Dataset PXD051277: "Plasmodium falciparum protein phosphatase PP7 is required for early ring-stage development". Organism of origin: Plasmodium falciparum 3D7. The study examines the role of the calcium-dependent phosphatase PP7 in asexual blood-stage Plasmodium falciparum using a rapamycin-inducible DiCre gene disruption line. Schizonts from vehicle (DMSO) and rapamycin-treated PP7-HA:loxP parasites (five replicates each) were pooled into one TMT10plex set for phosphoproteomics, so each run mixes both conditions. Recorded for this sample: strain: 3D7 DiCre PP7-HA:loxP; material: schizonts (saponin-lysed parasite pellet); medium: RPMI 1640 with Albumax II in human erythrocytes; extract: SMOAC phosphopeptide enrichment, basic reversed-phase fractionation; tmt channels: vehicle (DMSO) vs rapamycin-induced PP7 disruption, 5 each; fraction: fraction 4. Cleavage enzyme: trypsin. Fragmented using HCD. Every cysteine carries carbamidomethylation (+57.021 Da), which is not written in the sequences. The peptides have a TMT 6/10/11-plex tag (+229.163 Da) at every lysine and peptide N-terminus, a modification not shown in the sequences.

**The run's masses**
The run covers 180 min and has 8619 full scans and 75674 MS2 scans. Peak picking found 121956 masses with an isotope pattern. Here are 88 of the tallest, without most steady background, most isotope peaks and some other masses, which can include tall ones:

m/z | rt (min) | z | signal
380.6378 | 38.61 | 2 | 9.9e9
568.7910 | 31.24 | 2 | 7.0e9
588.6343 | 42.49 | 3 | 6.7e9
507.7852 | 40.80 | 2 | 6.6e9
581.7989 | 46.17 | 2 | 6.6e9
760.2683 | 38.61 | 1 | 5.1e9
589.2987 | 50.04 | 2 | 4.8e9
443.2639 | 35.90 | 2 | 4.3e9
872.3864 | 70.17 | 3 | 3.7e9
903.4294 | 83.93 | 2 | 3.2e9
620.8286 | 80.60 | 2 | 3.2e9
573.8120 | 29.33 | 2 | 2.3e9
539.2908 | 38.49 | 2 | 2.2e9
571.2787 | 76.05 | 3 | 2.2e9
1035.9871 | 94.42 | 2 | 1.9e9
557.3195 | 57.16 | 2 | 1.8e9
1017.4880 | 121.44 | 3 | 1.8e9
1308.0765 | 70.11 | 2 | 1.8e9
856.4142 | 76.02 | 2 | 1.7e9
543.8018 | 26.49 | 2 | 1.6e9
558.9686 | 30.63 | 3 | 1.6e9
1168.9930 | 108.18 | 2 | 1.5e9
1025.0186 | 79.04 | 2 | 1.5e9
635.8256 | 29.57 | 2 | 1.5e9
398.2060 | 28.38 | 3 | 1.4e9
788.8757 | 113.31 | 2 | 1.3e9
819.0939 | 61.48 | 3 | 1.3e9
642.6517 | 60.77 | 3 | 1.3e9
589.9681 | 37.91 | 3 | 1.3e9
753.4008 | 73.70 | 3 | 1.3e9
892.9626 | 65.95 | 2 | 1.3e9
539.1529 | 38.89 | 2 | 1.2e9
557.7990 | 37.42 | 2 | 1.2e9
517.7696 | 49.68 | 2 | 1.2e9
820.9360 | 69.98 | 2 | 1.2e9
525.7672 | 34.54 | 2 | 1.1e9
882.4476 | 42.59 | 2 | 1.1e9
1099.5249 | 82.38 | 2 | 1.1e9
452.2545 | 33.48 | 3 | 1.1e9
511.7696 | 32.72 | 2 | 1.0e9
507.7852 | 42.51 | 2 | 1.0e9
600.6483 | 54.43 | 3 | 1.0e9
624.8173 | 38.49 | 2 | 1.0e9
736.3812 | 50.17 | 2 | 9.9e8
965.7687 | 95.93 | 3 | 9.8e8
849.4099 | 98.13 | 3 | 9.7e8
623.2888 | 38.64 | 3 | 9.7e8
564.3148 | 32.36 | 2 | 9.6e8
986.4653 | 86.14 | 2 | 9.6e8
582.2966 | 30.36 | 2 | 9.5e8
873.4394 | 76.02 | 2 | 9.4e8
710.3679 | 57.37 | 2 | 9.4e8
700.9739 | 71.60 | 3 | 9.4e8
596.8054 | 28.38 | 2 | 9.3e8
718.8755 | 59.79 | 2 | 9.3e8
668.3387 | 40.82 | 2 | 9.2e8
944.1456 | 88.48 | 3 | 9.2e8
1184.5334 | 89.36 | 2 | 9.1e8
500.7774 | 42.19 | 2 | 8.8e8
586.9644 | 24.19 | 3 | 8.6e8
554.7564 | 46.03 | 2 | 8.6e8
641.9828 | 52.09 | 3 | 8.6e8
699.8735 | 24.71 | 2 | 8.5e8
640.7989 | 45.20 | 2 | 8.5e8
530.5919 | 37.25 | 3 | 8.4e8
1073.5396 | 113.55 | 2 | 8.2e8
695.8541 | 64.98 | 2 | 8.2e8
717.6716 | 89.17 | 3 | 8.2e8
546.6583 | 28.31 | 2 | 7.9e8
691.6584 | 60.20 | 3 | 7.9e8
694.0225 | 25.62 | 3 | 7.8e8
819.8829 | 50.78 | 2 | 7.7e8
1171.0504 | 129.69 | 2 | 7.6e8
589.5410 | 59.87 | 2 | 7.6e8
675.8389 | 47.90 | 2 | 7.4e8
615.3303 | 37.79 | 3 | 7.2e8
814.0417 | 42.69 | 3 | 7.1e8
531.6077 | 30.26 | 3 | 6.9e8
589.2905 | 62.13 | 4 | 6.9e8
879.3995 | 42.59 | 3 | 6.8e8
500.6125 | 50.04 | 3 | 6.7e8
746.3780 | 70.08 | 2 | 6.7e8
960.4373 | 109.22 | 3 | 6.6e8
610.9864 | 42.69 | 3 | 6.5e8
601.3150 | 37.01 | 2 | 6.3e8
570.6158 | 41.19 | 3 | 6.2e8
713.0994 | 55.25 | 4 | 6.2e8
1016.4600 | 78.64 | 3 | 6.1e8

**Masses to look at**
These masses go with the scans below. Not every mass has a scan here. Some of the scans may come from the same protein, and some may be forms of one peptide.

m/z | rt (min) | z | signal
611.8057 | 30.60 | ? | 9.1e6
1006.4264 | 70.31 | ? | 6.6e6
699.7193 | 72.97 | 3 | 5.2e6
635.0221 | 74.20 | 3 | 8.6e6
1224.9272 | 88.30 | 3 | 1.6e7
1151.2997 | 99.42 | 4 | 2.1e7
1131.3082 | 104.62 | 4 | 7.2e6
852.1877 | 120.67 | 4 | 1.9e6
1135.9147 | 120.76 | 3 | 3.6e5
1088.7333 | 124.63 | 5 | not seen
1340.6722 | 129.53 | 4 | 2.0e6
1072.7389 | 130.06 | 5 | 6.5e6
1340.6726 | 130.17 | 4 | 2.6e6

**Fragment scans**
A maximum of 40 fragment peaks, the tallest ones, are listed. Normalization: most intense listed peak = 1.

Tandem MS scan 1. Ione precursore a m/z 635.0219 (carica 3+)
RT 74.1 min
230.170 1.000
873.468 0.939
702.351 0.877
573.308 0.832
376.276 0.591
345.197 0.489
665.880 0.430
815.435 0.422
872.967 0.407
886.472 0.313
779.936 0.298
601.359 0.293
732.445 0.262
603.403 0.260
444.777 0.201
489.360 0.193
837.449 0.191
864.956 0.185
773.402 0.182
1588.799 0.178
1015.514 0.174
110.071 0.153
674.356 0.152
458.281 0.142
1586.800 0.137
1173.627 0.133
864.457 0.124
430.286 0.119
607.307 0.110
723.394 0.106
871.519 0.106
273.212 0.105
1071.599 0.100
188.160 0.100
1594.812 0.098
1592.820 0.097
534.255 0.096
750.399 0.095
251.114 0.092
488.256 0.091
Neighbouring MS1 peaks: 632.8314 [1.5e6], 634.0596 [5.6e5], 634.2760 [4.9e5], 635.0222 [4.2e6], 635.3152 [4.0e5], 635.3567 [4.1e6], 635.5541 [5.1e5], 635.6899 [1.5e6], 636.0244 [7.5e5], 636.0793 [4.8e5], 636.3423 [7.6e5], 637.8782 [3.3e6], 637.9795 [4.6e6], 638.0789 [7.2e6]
Interpreted peaks: y1 +K (376.276) | y2 +L (489.360) | y3 +N (603.403) | y4 +E (732.445) | y5^2 +R (444.777) | y8^2 +LAE (601.359) | y9^2 +E (665.880) | y10^2 +D (723.394) | y11^2 +I (779.936) | b1 +D (345.197) | b2 +I (458.281) | b3 +D (573.308) | b4 +E (702.351) | b5 +L (815.435) | b6 +A (886.472) | b7 +E (1015.514) | y5-NH3 (871.519) | y7-NH3 (1071.599) | a2 (430.286) | a4 (674.356) | tag ion (230.170)
Best hit: DIDELAERENLK - 0.99
Source protein: Glideosome-associated protein 45 (GAP45, Q8I5I8)

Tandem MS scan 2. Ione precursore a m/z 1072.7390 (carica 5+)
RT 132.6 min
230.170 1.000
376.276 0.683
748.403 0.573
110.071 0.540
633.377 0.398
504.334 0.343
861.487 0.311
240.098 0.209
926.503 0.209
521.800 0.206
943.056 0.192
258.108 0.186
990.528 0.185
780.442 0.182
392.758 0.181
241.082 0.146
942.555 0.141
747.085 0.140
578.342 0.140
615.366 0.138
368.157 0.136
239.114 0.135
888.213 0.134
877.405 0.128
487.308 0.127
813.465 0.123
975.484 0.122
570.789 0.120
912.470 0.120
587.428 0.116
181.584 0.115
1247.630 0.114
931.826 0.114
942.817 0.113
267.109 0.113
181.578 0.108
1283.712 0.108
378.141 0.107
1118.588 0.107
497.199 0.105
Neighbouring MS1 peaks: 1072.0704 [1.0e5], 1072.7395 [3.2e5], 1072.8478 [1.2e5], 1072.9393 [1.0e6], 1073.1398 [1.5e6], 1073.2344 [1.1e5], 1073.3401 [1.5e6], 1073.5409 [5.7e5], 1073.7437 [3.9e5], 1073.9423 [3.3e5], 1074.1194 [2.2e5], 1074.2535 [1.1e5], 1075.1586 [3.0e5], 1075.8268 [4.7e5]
Interpreted peaks: y1 +K (376.276) | y2 +Q (504.334) | y3 +E (633.377) | y4 +D (748.403) | y5 +L (861.487) | y6 +E (990.528) | y7 +Q (1118.588) | y8 +E (1247.630) | b1 +K (587.428) | b5^2 (570.789) | y2-NH3 (487.308) | y3-H2O (615.366) | b3-H3PO4^2 (392.758) | b5-H3PO4^2 (521.800) | b6-H3PO4^2 (578.342) | b10-H3PO4^2 (942.555) | b16-H3PO4^2 (1283.712) | internal TH (239.114) | internal EQ-H2O (240.098) | internal EQ (258.108) | internal HE (267.109) | internal ETH (368.157) | internal EETH (497.199) | Imm-H (110.071) | tag ion (230.170) | b10-H3PO4^2 13C (943.056)
Best hit: KQS[Phospho]EEIIEEKPEEVVEQVEETHEEPLEQEQELDEQK - 0.90
Source protein: Glideosome-associated protein 45 (GAP45, Q8I5I8)

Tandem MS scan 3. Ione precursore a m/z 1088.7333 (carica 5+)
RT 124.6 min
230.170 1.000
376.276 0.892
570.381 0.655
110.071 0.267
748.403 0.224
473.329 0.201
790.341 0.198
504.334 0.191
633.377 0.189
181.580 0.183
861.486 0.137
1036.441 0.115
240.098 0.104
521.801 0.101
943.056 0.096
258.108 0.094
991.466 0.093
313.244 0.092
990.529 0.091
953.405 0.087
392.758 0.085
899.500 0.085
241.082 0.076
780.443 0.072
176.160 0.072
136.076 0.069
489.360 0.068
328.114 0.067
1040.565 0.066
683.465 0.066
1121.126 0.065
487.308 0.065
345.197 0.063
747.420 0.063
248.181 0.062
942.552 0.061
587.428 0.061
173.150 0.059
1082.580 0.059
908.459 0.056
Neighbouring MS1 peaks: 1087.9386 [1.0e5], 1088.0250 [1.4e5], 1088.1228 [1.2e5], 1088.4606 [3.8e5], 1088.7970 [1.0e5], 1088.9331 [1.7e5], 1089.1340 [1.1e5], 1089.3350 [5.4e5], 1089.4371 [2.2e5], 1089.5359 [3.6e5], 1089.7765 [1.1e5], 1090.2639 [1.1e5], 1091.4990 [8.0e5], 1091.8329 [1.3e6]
Against scan 2, this peptide measures about 79.97 Da heavier. Recurring here: scan 2's b1, y1, y2, y3, y4, y5 and y6.
Interpreted peaks: y1 +K (376.276) | y2 +Q (504.334) | y3 +E (633.377) | y4 +D (748.403) | y5 +L (861.486) | y6 +E (990.529) | b1 +K (587.428) | y2-NH3 (487.308) | b3-H3PO4^2 (392.758) | b5-H3PO4^2 (521.801) | b10-H3PO4^2 (942.552) | Imm-H (110.071) | tag ion (230.170) | b10-H3PO4^2 13C (943.056)
Best hit: KQS[Phospho]EEIIEEKPEEVVEQVEET[Phospho]HEEPLEQEQELDEQK - 0.90
Source protein: Glideosome-associated protein 45 (GAP45, Q8I5I8)

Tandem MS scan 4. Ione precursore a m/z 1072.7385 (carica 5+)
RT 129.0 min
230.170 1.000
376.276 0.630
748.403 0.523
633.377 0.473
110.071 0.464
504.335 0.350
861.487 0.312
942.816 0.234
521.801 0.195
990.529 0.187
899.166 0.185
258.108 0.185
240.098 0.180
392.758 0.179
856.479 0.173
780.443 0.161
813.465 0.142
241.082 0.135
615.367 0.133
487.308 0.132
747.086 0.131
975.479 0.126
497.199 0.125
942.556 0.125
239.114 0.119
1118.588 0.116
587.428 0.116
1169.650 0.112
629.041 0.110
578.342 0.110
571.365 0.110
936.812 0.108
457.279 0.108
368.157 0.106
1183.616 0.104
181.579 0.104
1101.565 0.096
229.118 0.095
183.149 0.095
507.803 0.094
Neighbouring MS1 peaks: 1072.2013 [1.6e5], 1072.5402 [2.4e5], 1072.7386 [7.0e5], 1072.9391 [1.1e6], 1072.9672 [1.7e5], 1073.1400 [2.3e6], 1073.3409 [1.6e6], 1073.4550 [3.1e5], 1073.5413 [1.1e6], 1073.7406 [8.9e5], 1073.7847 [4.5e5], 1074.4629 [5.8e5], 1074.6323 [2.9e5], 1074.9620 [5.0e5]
Same precursor as scan 2, but 4 min earlier. The peaks in common include scan 2's b1, y1, y2, y3, y4, y5, y6 and y7.
Interpreted peaks: y1 +K (376.276) | y2 +Q (504.335) | y3 +E (633.377) | y4 +D (748.403) | y5 +L (861.487) | y6 +E (990.529) | y7 +Q (1118.588) | b1 +K (587.428) | y2-NH3 (487.308) | y3-H2O (615.367) | y7-NH3 (1101.565) | b3-H3PO4^2 (392.758) | b4-H3PO4^2 (457.279) | b5-H3PO4^2 (521.801) | b6-H3PO4^2 (578.342) | b10-H3PO4^2 (942.556) | b14-H3PO4^2 (1169.650) | internal EV (229.118) | internal TH (239.114) | internal EQ-H2O (240.098) | internal EQ (258.108) | internal ETH (368.157) | internal EETH (497.199) | Imm-H (110.071) | tag ion (230.170)
Best hit: KQS[Phospho]EEIIEEKPEEVVEQVEETHEEPLEQEQELDEQK - 0.90
Source protein: Glideosome-associated protein 45 (GAP45, Q8I5I8)

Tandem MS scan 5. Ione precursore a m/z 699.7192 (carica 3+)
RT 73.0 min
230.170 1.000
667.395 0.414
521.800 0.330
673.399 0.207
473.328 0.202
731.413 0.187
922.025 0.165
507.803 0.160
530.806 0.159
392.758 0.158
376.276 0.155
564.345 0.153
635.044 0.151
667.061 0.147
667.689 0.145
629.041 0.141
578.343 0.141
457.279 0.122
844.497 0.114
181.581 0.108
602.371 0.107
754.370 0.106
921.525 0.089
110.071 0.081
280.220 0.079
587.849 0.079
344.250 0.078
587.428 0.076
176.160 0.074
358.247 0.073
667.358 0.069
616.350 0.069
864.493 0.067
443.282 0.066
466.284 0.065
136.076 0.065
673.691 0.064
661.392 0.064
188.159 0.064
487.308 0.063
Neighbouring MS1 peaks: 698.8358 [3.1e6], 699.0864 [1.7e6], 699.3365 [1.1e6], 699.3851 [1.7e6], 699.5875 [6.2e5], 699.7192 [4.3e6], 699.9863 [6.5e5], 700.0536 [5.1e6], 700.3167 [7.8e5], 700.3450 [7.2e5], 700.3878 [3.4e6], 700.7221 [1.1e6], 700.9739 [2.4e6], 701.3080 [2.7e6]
Interpreted peaks: y2 +KP (473.328) | y3 +E (602.371) | y4 +E (731.413) | y5 +I (844.497) | b1 +K (587.428) | b2^2 +Q (358.247) | b3-H3PO4^2 (392.758) | b4-H3PO4^2 (457.279) | b5-H3PO4^2 (521.800) | b6-H3PO4^2 (578.343) | precursor-H3PO4^3 (667.061) | internal EEK (616.350) | tag ion (230.170)
Best hit: KQS[Phospho]EEIIEEKP - 0.99
Source protein: Glideosome-associated protein 45 (GAP45, Q8I5I8)

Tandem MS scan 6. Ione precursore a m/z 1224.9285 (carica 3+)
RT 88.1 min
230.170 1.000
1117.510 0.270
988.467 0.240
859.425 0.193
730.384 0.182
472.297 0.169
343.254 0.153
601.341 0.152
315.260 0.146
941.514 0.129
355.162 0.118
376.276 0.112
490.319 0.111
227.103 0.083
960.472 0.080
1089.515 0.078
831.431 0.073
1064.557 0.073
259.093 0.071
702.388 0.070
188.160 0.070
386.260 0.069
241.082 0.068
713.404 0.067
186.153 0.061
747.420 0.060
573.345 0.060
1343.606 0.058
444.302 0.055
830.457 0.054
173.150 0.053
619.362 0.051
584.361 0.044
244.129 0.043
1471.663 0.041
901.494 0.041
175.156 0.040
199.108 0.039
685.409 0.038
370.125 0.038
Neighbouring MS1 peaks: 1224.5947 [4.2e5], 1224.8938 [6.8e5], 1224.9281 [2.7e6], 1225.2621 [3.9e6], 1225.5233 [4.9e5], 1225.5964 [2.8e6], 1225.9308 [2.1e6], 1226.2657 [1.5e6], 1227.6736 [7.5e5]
Interpreted peaks: y1 +K (376.276) | y2 +N (490.319) | y3 +E (619.362) | y4 +Q (747.420) | b1 +I (343.254) | b2 +E (472.297) | b3 +E (601.341) | b4 +E (730.384) | b5 +E (859.425) | b6 +E (988.467) | b7 +E (1117.510) | b9 +PE (1343.606) | b10 +Q (1471.663) | y5-H3PO4 (830.457) | y6-H3PO4 (901.494) | y7-H3PO4 (1064.557) | a1 (315.260) | a2 (444.302) | a3 (573.345) | a4 (702.388) | a5 (831.431) | a6 (960.472) | a7 (1089.515) | internal EP-CO (199.108) | internal EP (227.103) | internal EE-H2O (241.082) | internal EE (259.093) | internal PEQ (355.162) | internal PKE (584.361) | internal PKEE (713.404) | internal PKEEID (941.514) | tag ion (230.170)
Best hit: IEEEEEEPEQVPKEEIDYAT[Phospho]QENK - 0.99
Source protein: Glideosome-associated protein 45 (GAP45, Q8I5I8)

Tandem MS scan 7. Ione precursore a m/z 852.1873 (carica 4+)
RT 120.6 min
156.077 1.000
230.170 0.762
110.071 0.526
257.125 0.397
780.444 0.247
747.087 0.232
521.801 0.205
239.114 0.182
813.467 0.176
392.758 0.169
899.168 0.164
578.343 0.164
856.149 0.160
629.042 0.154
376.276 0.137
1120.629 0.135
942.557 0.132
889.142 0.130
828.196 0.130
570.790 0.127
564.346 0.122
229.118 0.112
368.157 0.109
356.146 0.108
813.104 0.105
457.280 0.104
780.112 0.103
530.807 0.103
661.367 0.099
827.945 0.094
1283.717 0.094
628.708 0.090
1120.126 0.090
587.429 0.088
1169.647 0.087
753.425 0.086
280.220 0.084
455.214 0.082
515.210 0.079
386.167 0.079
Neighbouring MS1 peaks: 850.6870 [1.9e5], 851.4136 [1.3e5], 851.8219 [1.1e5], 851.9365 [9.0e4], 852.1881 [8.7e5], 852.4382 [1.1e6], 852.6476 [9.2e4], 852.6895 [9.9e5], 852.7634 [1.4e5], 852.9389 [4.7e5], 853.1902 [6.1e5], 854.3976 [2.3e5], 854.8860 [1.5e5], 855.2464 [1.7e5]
Interpreted peaks: y1 +H (156.077) | y2 +T (257.125) | y3 +E (386.167) | y4 +E (515.210) | b1 +K (587.429) | b5^2 (570.790) | b10^3 (661.367) | y2-H2O (239.114) | y3-H2O (368.157) | b3-H3PO4^2 (392.758) | b4-H3PO4^2 (457.280) | b5-H3PO4^2 (521.801) | b6-H3PO4^2 (578.343) | b10-H3PO4^2 (942.557) | b13-H3PO4^2 (1120.126) | b16-H3PO4^2 (1283.717) | internal EV (229.118) | internal PEE (356.146) | internal PEEV (455.214) | Imm-H (110.071) | tag ion (230.170) | b13-H3PO4^2 13C (1120.629)
Best hit: KQS[Phospho]EEIIEEKPEEVVEQVEETH - 0.90
Source protein: Glideosome-associated protein 45 (GAP45, Q8I5I8)

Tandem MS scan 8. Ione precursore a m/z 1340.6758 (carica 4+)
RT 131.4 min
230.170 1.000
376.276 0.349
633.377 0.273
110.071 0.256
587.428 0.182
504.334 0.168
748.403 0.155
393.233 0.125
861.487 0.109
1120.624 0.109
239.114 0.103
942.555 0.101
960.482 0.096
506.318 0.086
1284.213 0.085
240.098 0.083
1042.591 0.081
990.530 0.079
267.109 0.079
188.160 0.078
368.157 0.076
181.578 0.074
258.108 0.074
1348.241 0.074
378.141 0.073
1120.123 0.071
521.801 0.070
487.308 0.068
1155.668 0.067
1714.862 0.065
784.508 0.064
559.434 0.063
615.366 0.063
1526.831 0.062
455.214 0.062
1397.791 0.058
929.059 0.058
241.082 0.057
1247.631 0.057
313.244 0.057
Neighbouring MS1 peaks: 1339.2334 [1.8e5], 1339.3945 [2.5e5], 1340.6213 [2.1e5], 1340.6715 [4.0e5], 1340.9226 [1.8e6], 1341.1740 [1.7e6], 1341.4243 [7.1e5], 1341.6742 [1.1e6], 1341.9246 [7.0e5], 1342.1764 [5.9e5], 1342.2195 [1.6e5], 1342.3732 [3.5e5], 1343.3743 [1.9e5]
Same neutral mass as scan 2, in a different charge state. The peaks in common include that scan's b1, y1, y2, y3, y4, y5, y6 and y8.
Interpreted peaks: y1 +K (376.276) | y2 +Q (504.334) | y3 +E (633.377) | y4 +D (748.403) | y5 +L (861.487) | y6 +E (990.530) | y8 +EQ (1247.631) | y12 (1714.862) | b1 +K (587.428) | y2-NH3 (487.308) | y3-H2O (615.366) | b3-H3PO4 (784.508) | b5-H3PO4 (1042.591) | b5-H3PO4^2 (521.801) | b6-H3PO4 (1155.668) | b8-H3PO4 (1397.791) | b10-H3PO4^2 (942.555) | b13-H3PO4^2 (1120.123) | a1 (559.434) | internal TH (239.114) | internal EQ-H2O (240.098) | internal EQ (258.108) | internal HE (267.109) | internal ETH (368.157) | internal PEEV (455.214) | Imm-H (110.071) | tag ion (230.170) | b13-H3PO4^2 13C (1120.624)
Best hit: KQS[Phospho]EEIIEEKPEEVVEQVEETHEEPLEQEQELDEQK - 0.90
Source protein: Glideosome-associated protein 45 (GAP45, Q8I5I8)

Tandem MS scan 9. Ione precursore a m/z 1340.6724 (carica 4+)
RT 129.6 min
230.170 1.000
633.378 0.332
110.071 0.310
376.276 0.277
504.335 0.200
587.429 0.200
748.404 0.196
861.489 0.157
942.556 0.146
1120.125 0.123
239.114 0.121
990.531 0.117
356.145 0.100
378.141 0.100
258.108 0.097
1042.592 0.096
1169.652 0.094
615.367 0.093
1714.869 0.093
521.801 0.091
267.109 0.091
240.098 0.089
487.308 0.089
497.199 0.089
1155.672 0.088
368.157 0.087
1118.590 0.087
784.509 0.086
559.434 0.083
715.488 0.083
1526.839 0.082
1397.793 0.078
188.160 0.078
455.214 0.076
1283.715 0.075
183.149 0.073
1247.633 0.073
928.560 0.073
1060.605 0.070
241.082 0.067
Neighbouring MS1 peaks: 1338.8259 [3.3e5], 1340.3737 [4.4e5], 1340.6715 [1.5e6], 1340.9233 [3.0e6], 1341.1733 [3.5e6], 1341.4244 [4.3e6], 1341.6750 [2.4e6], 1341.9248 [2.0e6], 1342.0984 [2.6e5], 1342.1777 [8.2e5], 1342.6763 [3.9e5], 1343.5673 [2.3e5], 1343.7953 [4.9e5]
Same neutral mass as scan 2, at another charge, but 3 min earlier. Recurring here: scan 2's y1, y2, y3, y4, y5, y6, y7 and y8.
Interpreted peaks: y1 +K (376.276) | y2 +Q (504.335) | y3 +E (633.378) | y4 +D (748.404) | y5 +L (861.489) | y6 +E (990.531) | y7 +Q (1118.590) | y8 +E (1247.633) | y12 (1714.869) | b1 +K (587.429) | b2 +Q (715.488) | y2-NH3 (487.308) | y3-H2O (615.367) | b3-H3PO4 (784.509) | b5-H3PO4 (1042.592) | b5-H3PO4^2 (521.801) | b6-H3PO4 (1155.672) | b8-H3PO4 (1397.793) | b9-H3PO4 (1526.839) | b10-H3PO4^2 (942.556) | b13-H3PO4^2 (1120.125) | b14-H3PO4^2 (1169.652) | b16-H3PO4^2 (1283.715) | a1 (559.434) | internal TH (239.114) | internal EQ-H2O (240.098) | internal EQ (258.108) | internal HE (267.109) | internal PEE (356.145) | internal ETH (368.157) | internal PEEV (455.214) | internal EETH (497.199) | Imm-H (110.071) | tag ion (230.170)
Best hit: KQS[Phospho]EEIIEEKPEEVVEQVEETHEEPLEQEQELDEQK - 0.99
Source protein: Glideosome-associated protein 45 (GAP45, Q8I5I8)

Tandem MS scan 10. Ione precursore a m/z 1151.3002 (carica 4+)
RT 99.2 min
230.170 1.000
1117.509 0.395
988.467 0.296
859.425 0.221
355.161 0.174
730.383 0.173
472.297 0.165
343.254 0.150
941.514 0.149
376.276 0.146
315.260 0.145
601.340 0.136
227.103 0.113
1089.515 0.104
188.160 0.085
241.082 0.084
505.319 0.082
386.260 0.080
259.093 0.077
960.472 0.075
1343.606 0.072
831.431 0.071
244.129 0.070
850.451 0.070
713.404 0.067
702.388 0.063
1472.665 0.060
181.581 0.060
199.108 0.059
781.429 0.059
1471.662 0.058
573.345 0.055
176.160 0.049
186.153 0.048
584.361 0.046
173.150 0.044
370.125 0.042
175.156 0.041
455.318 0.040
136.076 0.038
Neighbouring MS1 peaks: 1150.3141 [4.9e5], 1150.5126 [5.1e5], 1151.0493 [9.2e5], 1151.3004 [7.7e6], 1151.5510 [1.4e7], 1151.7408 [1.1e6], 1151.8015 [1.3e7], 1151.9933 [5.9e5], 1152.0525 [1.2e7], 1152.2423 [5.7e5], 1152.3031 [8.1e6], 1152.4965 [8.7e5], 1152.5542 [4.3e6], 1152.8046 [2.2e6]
Interpreted peaks: y1 +K (376.276) | y2 +E (505.319) | y4 +FE (781.429) | b1 +I (343.254) | b2 +E (472.297) | b3 +E (601.340) | b4 +E (730.383) | b5 +E (859.425) | b6 +E (988.467) | b7 +E (1117.509) | b9 +PE (1343.606) | b10 +Q (1471.662) | y5-H3PO4 (850.451) | a1 (315.260) | a3 (573.345) | a4 (702.388) | a5 (831.431) | a6 (960.472) | a7 (1089.515) | internal EP-CO (199.108) | internal EP (227.103) | internal EE-H2O (241.082) | internal EE (259.093) | internal PEQ (355.161) | internal PK (455.318) | internal PKE (584.361) | internal PKEE (713.404) | internal PKEEID (941.514) | Imm-Y (136.076) | tag ion (230.170) | b10 13C (1472.665)
Best hit: IEEEEEEPEQVPKEEIDY[Phospho]ATQENKS[Phospho]FEEK - 0.45; alternatively IEEEEEEPEQVPKEEIDYAT[Phospho]QENKS[Phospho]FEEK - 0.40; alternatively other - 0.15
Source protein: Glideosome-associated protein 45 (GAP45, Q8I5I8)

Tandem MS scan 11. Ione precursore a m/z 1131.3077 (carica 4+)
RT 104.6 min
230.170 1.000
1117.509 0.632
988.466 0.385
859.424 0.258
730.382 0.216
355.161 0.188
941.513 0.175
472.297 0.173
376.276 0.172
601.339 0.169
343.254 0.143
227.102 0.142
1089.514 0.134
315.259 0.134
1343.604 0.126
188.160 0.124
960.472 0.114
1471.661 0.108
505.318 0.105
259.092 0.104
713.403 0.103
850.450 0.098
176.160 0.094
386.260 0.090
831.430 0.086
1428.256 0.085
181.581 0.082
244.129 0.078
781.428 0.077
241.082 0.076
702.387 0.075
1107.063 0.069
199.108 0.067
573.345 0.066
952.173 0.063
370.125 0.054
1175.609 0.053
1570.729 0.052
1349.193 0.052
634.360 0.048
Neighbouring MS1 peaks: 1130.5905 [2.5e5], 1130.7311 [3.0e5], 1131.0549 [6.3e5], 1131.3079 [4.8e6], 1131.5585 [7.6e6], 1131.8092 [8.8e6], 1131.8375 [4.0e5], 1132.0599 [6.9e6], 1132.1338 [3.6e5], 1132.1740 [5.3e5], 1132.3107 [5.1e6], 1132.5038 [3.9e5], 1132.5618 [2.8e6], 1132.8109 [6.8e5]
Compared with scan 6, the neutral mass is about 849.44 Da heavier. Shared peaks include scan 6's b3, b4, b5, b6, b7, b9, b10 and y1.
Interpreted peaks: y1 +K (376.276) | y2 +E (505.318) | y3 +E (634.360) | y4 +F (781.428) | b1 +I (343.254) | b2 +E (472.297) | b3 +E (601.339) | b4 +E (730.382) | b5 +E (859.424) | b6 +E (988.466) | b7 +E (1117.509) | b9 +PE (1343.604) | b10 +Q (1471.661) | b11 +V (1570.729) | y5-H3PO4 (850.450) | a1 (315.259) | a3 (573.345) | a4 (702.387) | a5 (831.430) | a6 (960.472) | a7 (1089.514) | internal EP-CO (199.108) | internal EP (227.102) | internal EE-H2O (241.082) | internal EE (259.092) | internal PEQ (355.161) | internal PKEE (713.403) | internal PKEEID (941.513) | tag ion (230.170)
Best hit: IEEEEEEPEQVPKEEIDYATQENKS[Phospho]FEEK - 0.85; alternatively IEEEEEEPEQVPKEEIDYAT[Phospho]QENKSFEEK - 0.10
Source protein: Glideosome-associated protein 45 (GAP45, Q8I5I8)

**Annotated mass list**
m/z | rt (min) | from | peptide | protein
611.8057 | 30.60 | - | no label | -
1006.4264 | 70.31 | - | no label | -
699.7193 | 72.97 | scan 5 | KQS[Phospho]EEIIEEKP | GAP45
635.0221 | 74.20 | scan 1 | DIDELAERENLK | GAP45
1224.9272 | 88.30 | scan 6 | IEEEEEEPEQVPKEEIDYAT[Phospho]QENK | GAP45
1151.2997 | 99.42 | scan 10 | IEEEEEEPEQVPKEEIDY[Phospho]ATQENKS[Phospho]FEEK (site uncertain) | GAP45
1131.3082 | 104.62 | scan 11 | IEEEEEEPEQVPKEEIDYATQENKS[Phospho]FEEK (site uncertain) | GAP45
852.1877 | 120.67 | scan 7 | KQS[Phospho]EEIIEEKPEEVVEQVEETH | GAP45
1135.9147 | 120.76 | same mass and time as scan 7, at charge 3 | KQS[Phospho]EEIIEEKPEEVVEQVEETH | GAP45
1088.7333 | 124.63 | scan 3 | KQS[Phospho]EEIIEEKPEEVVEQVEET[Phospho]HEEPLEQEQELDEQK | GAP45
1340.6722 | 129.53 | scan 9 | KQS[Phospho]EEIIEEKPEEVVEQVEETHEEPLEQEQELDEQK | GAP45
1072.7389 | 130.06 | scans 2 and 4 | KQS[Phospho]EEIIEEKPEEVVEQVEETHEEPLEQEQELDEQK | GAP45
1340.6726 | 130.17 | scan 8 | KQS[Phospho]EEIIEEKPEEVVEQVEETHEEPLEQEQELDEQK | GAP45

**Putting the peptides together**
- Scans 1, 2, 3, 4, 5, 6, 7, 8, 9, 10 and 11: 6 peptides of Glideosome-associated protein 45 (GAP45, Q8I5I8). These scans cover residues 17-93 of its 204 residues.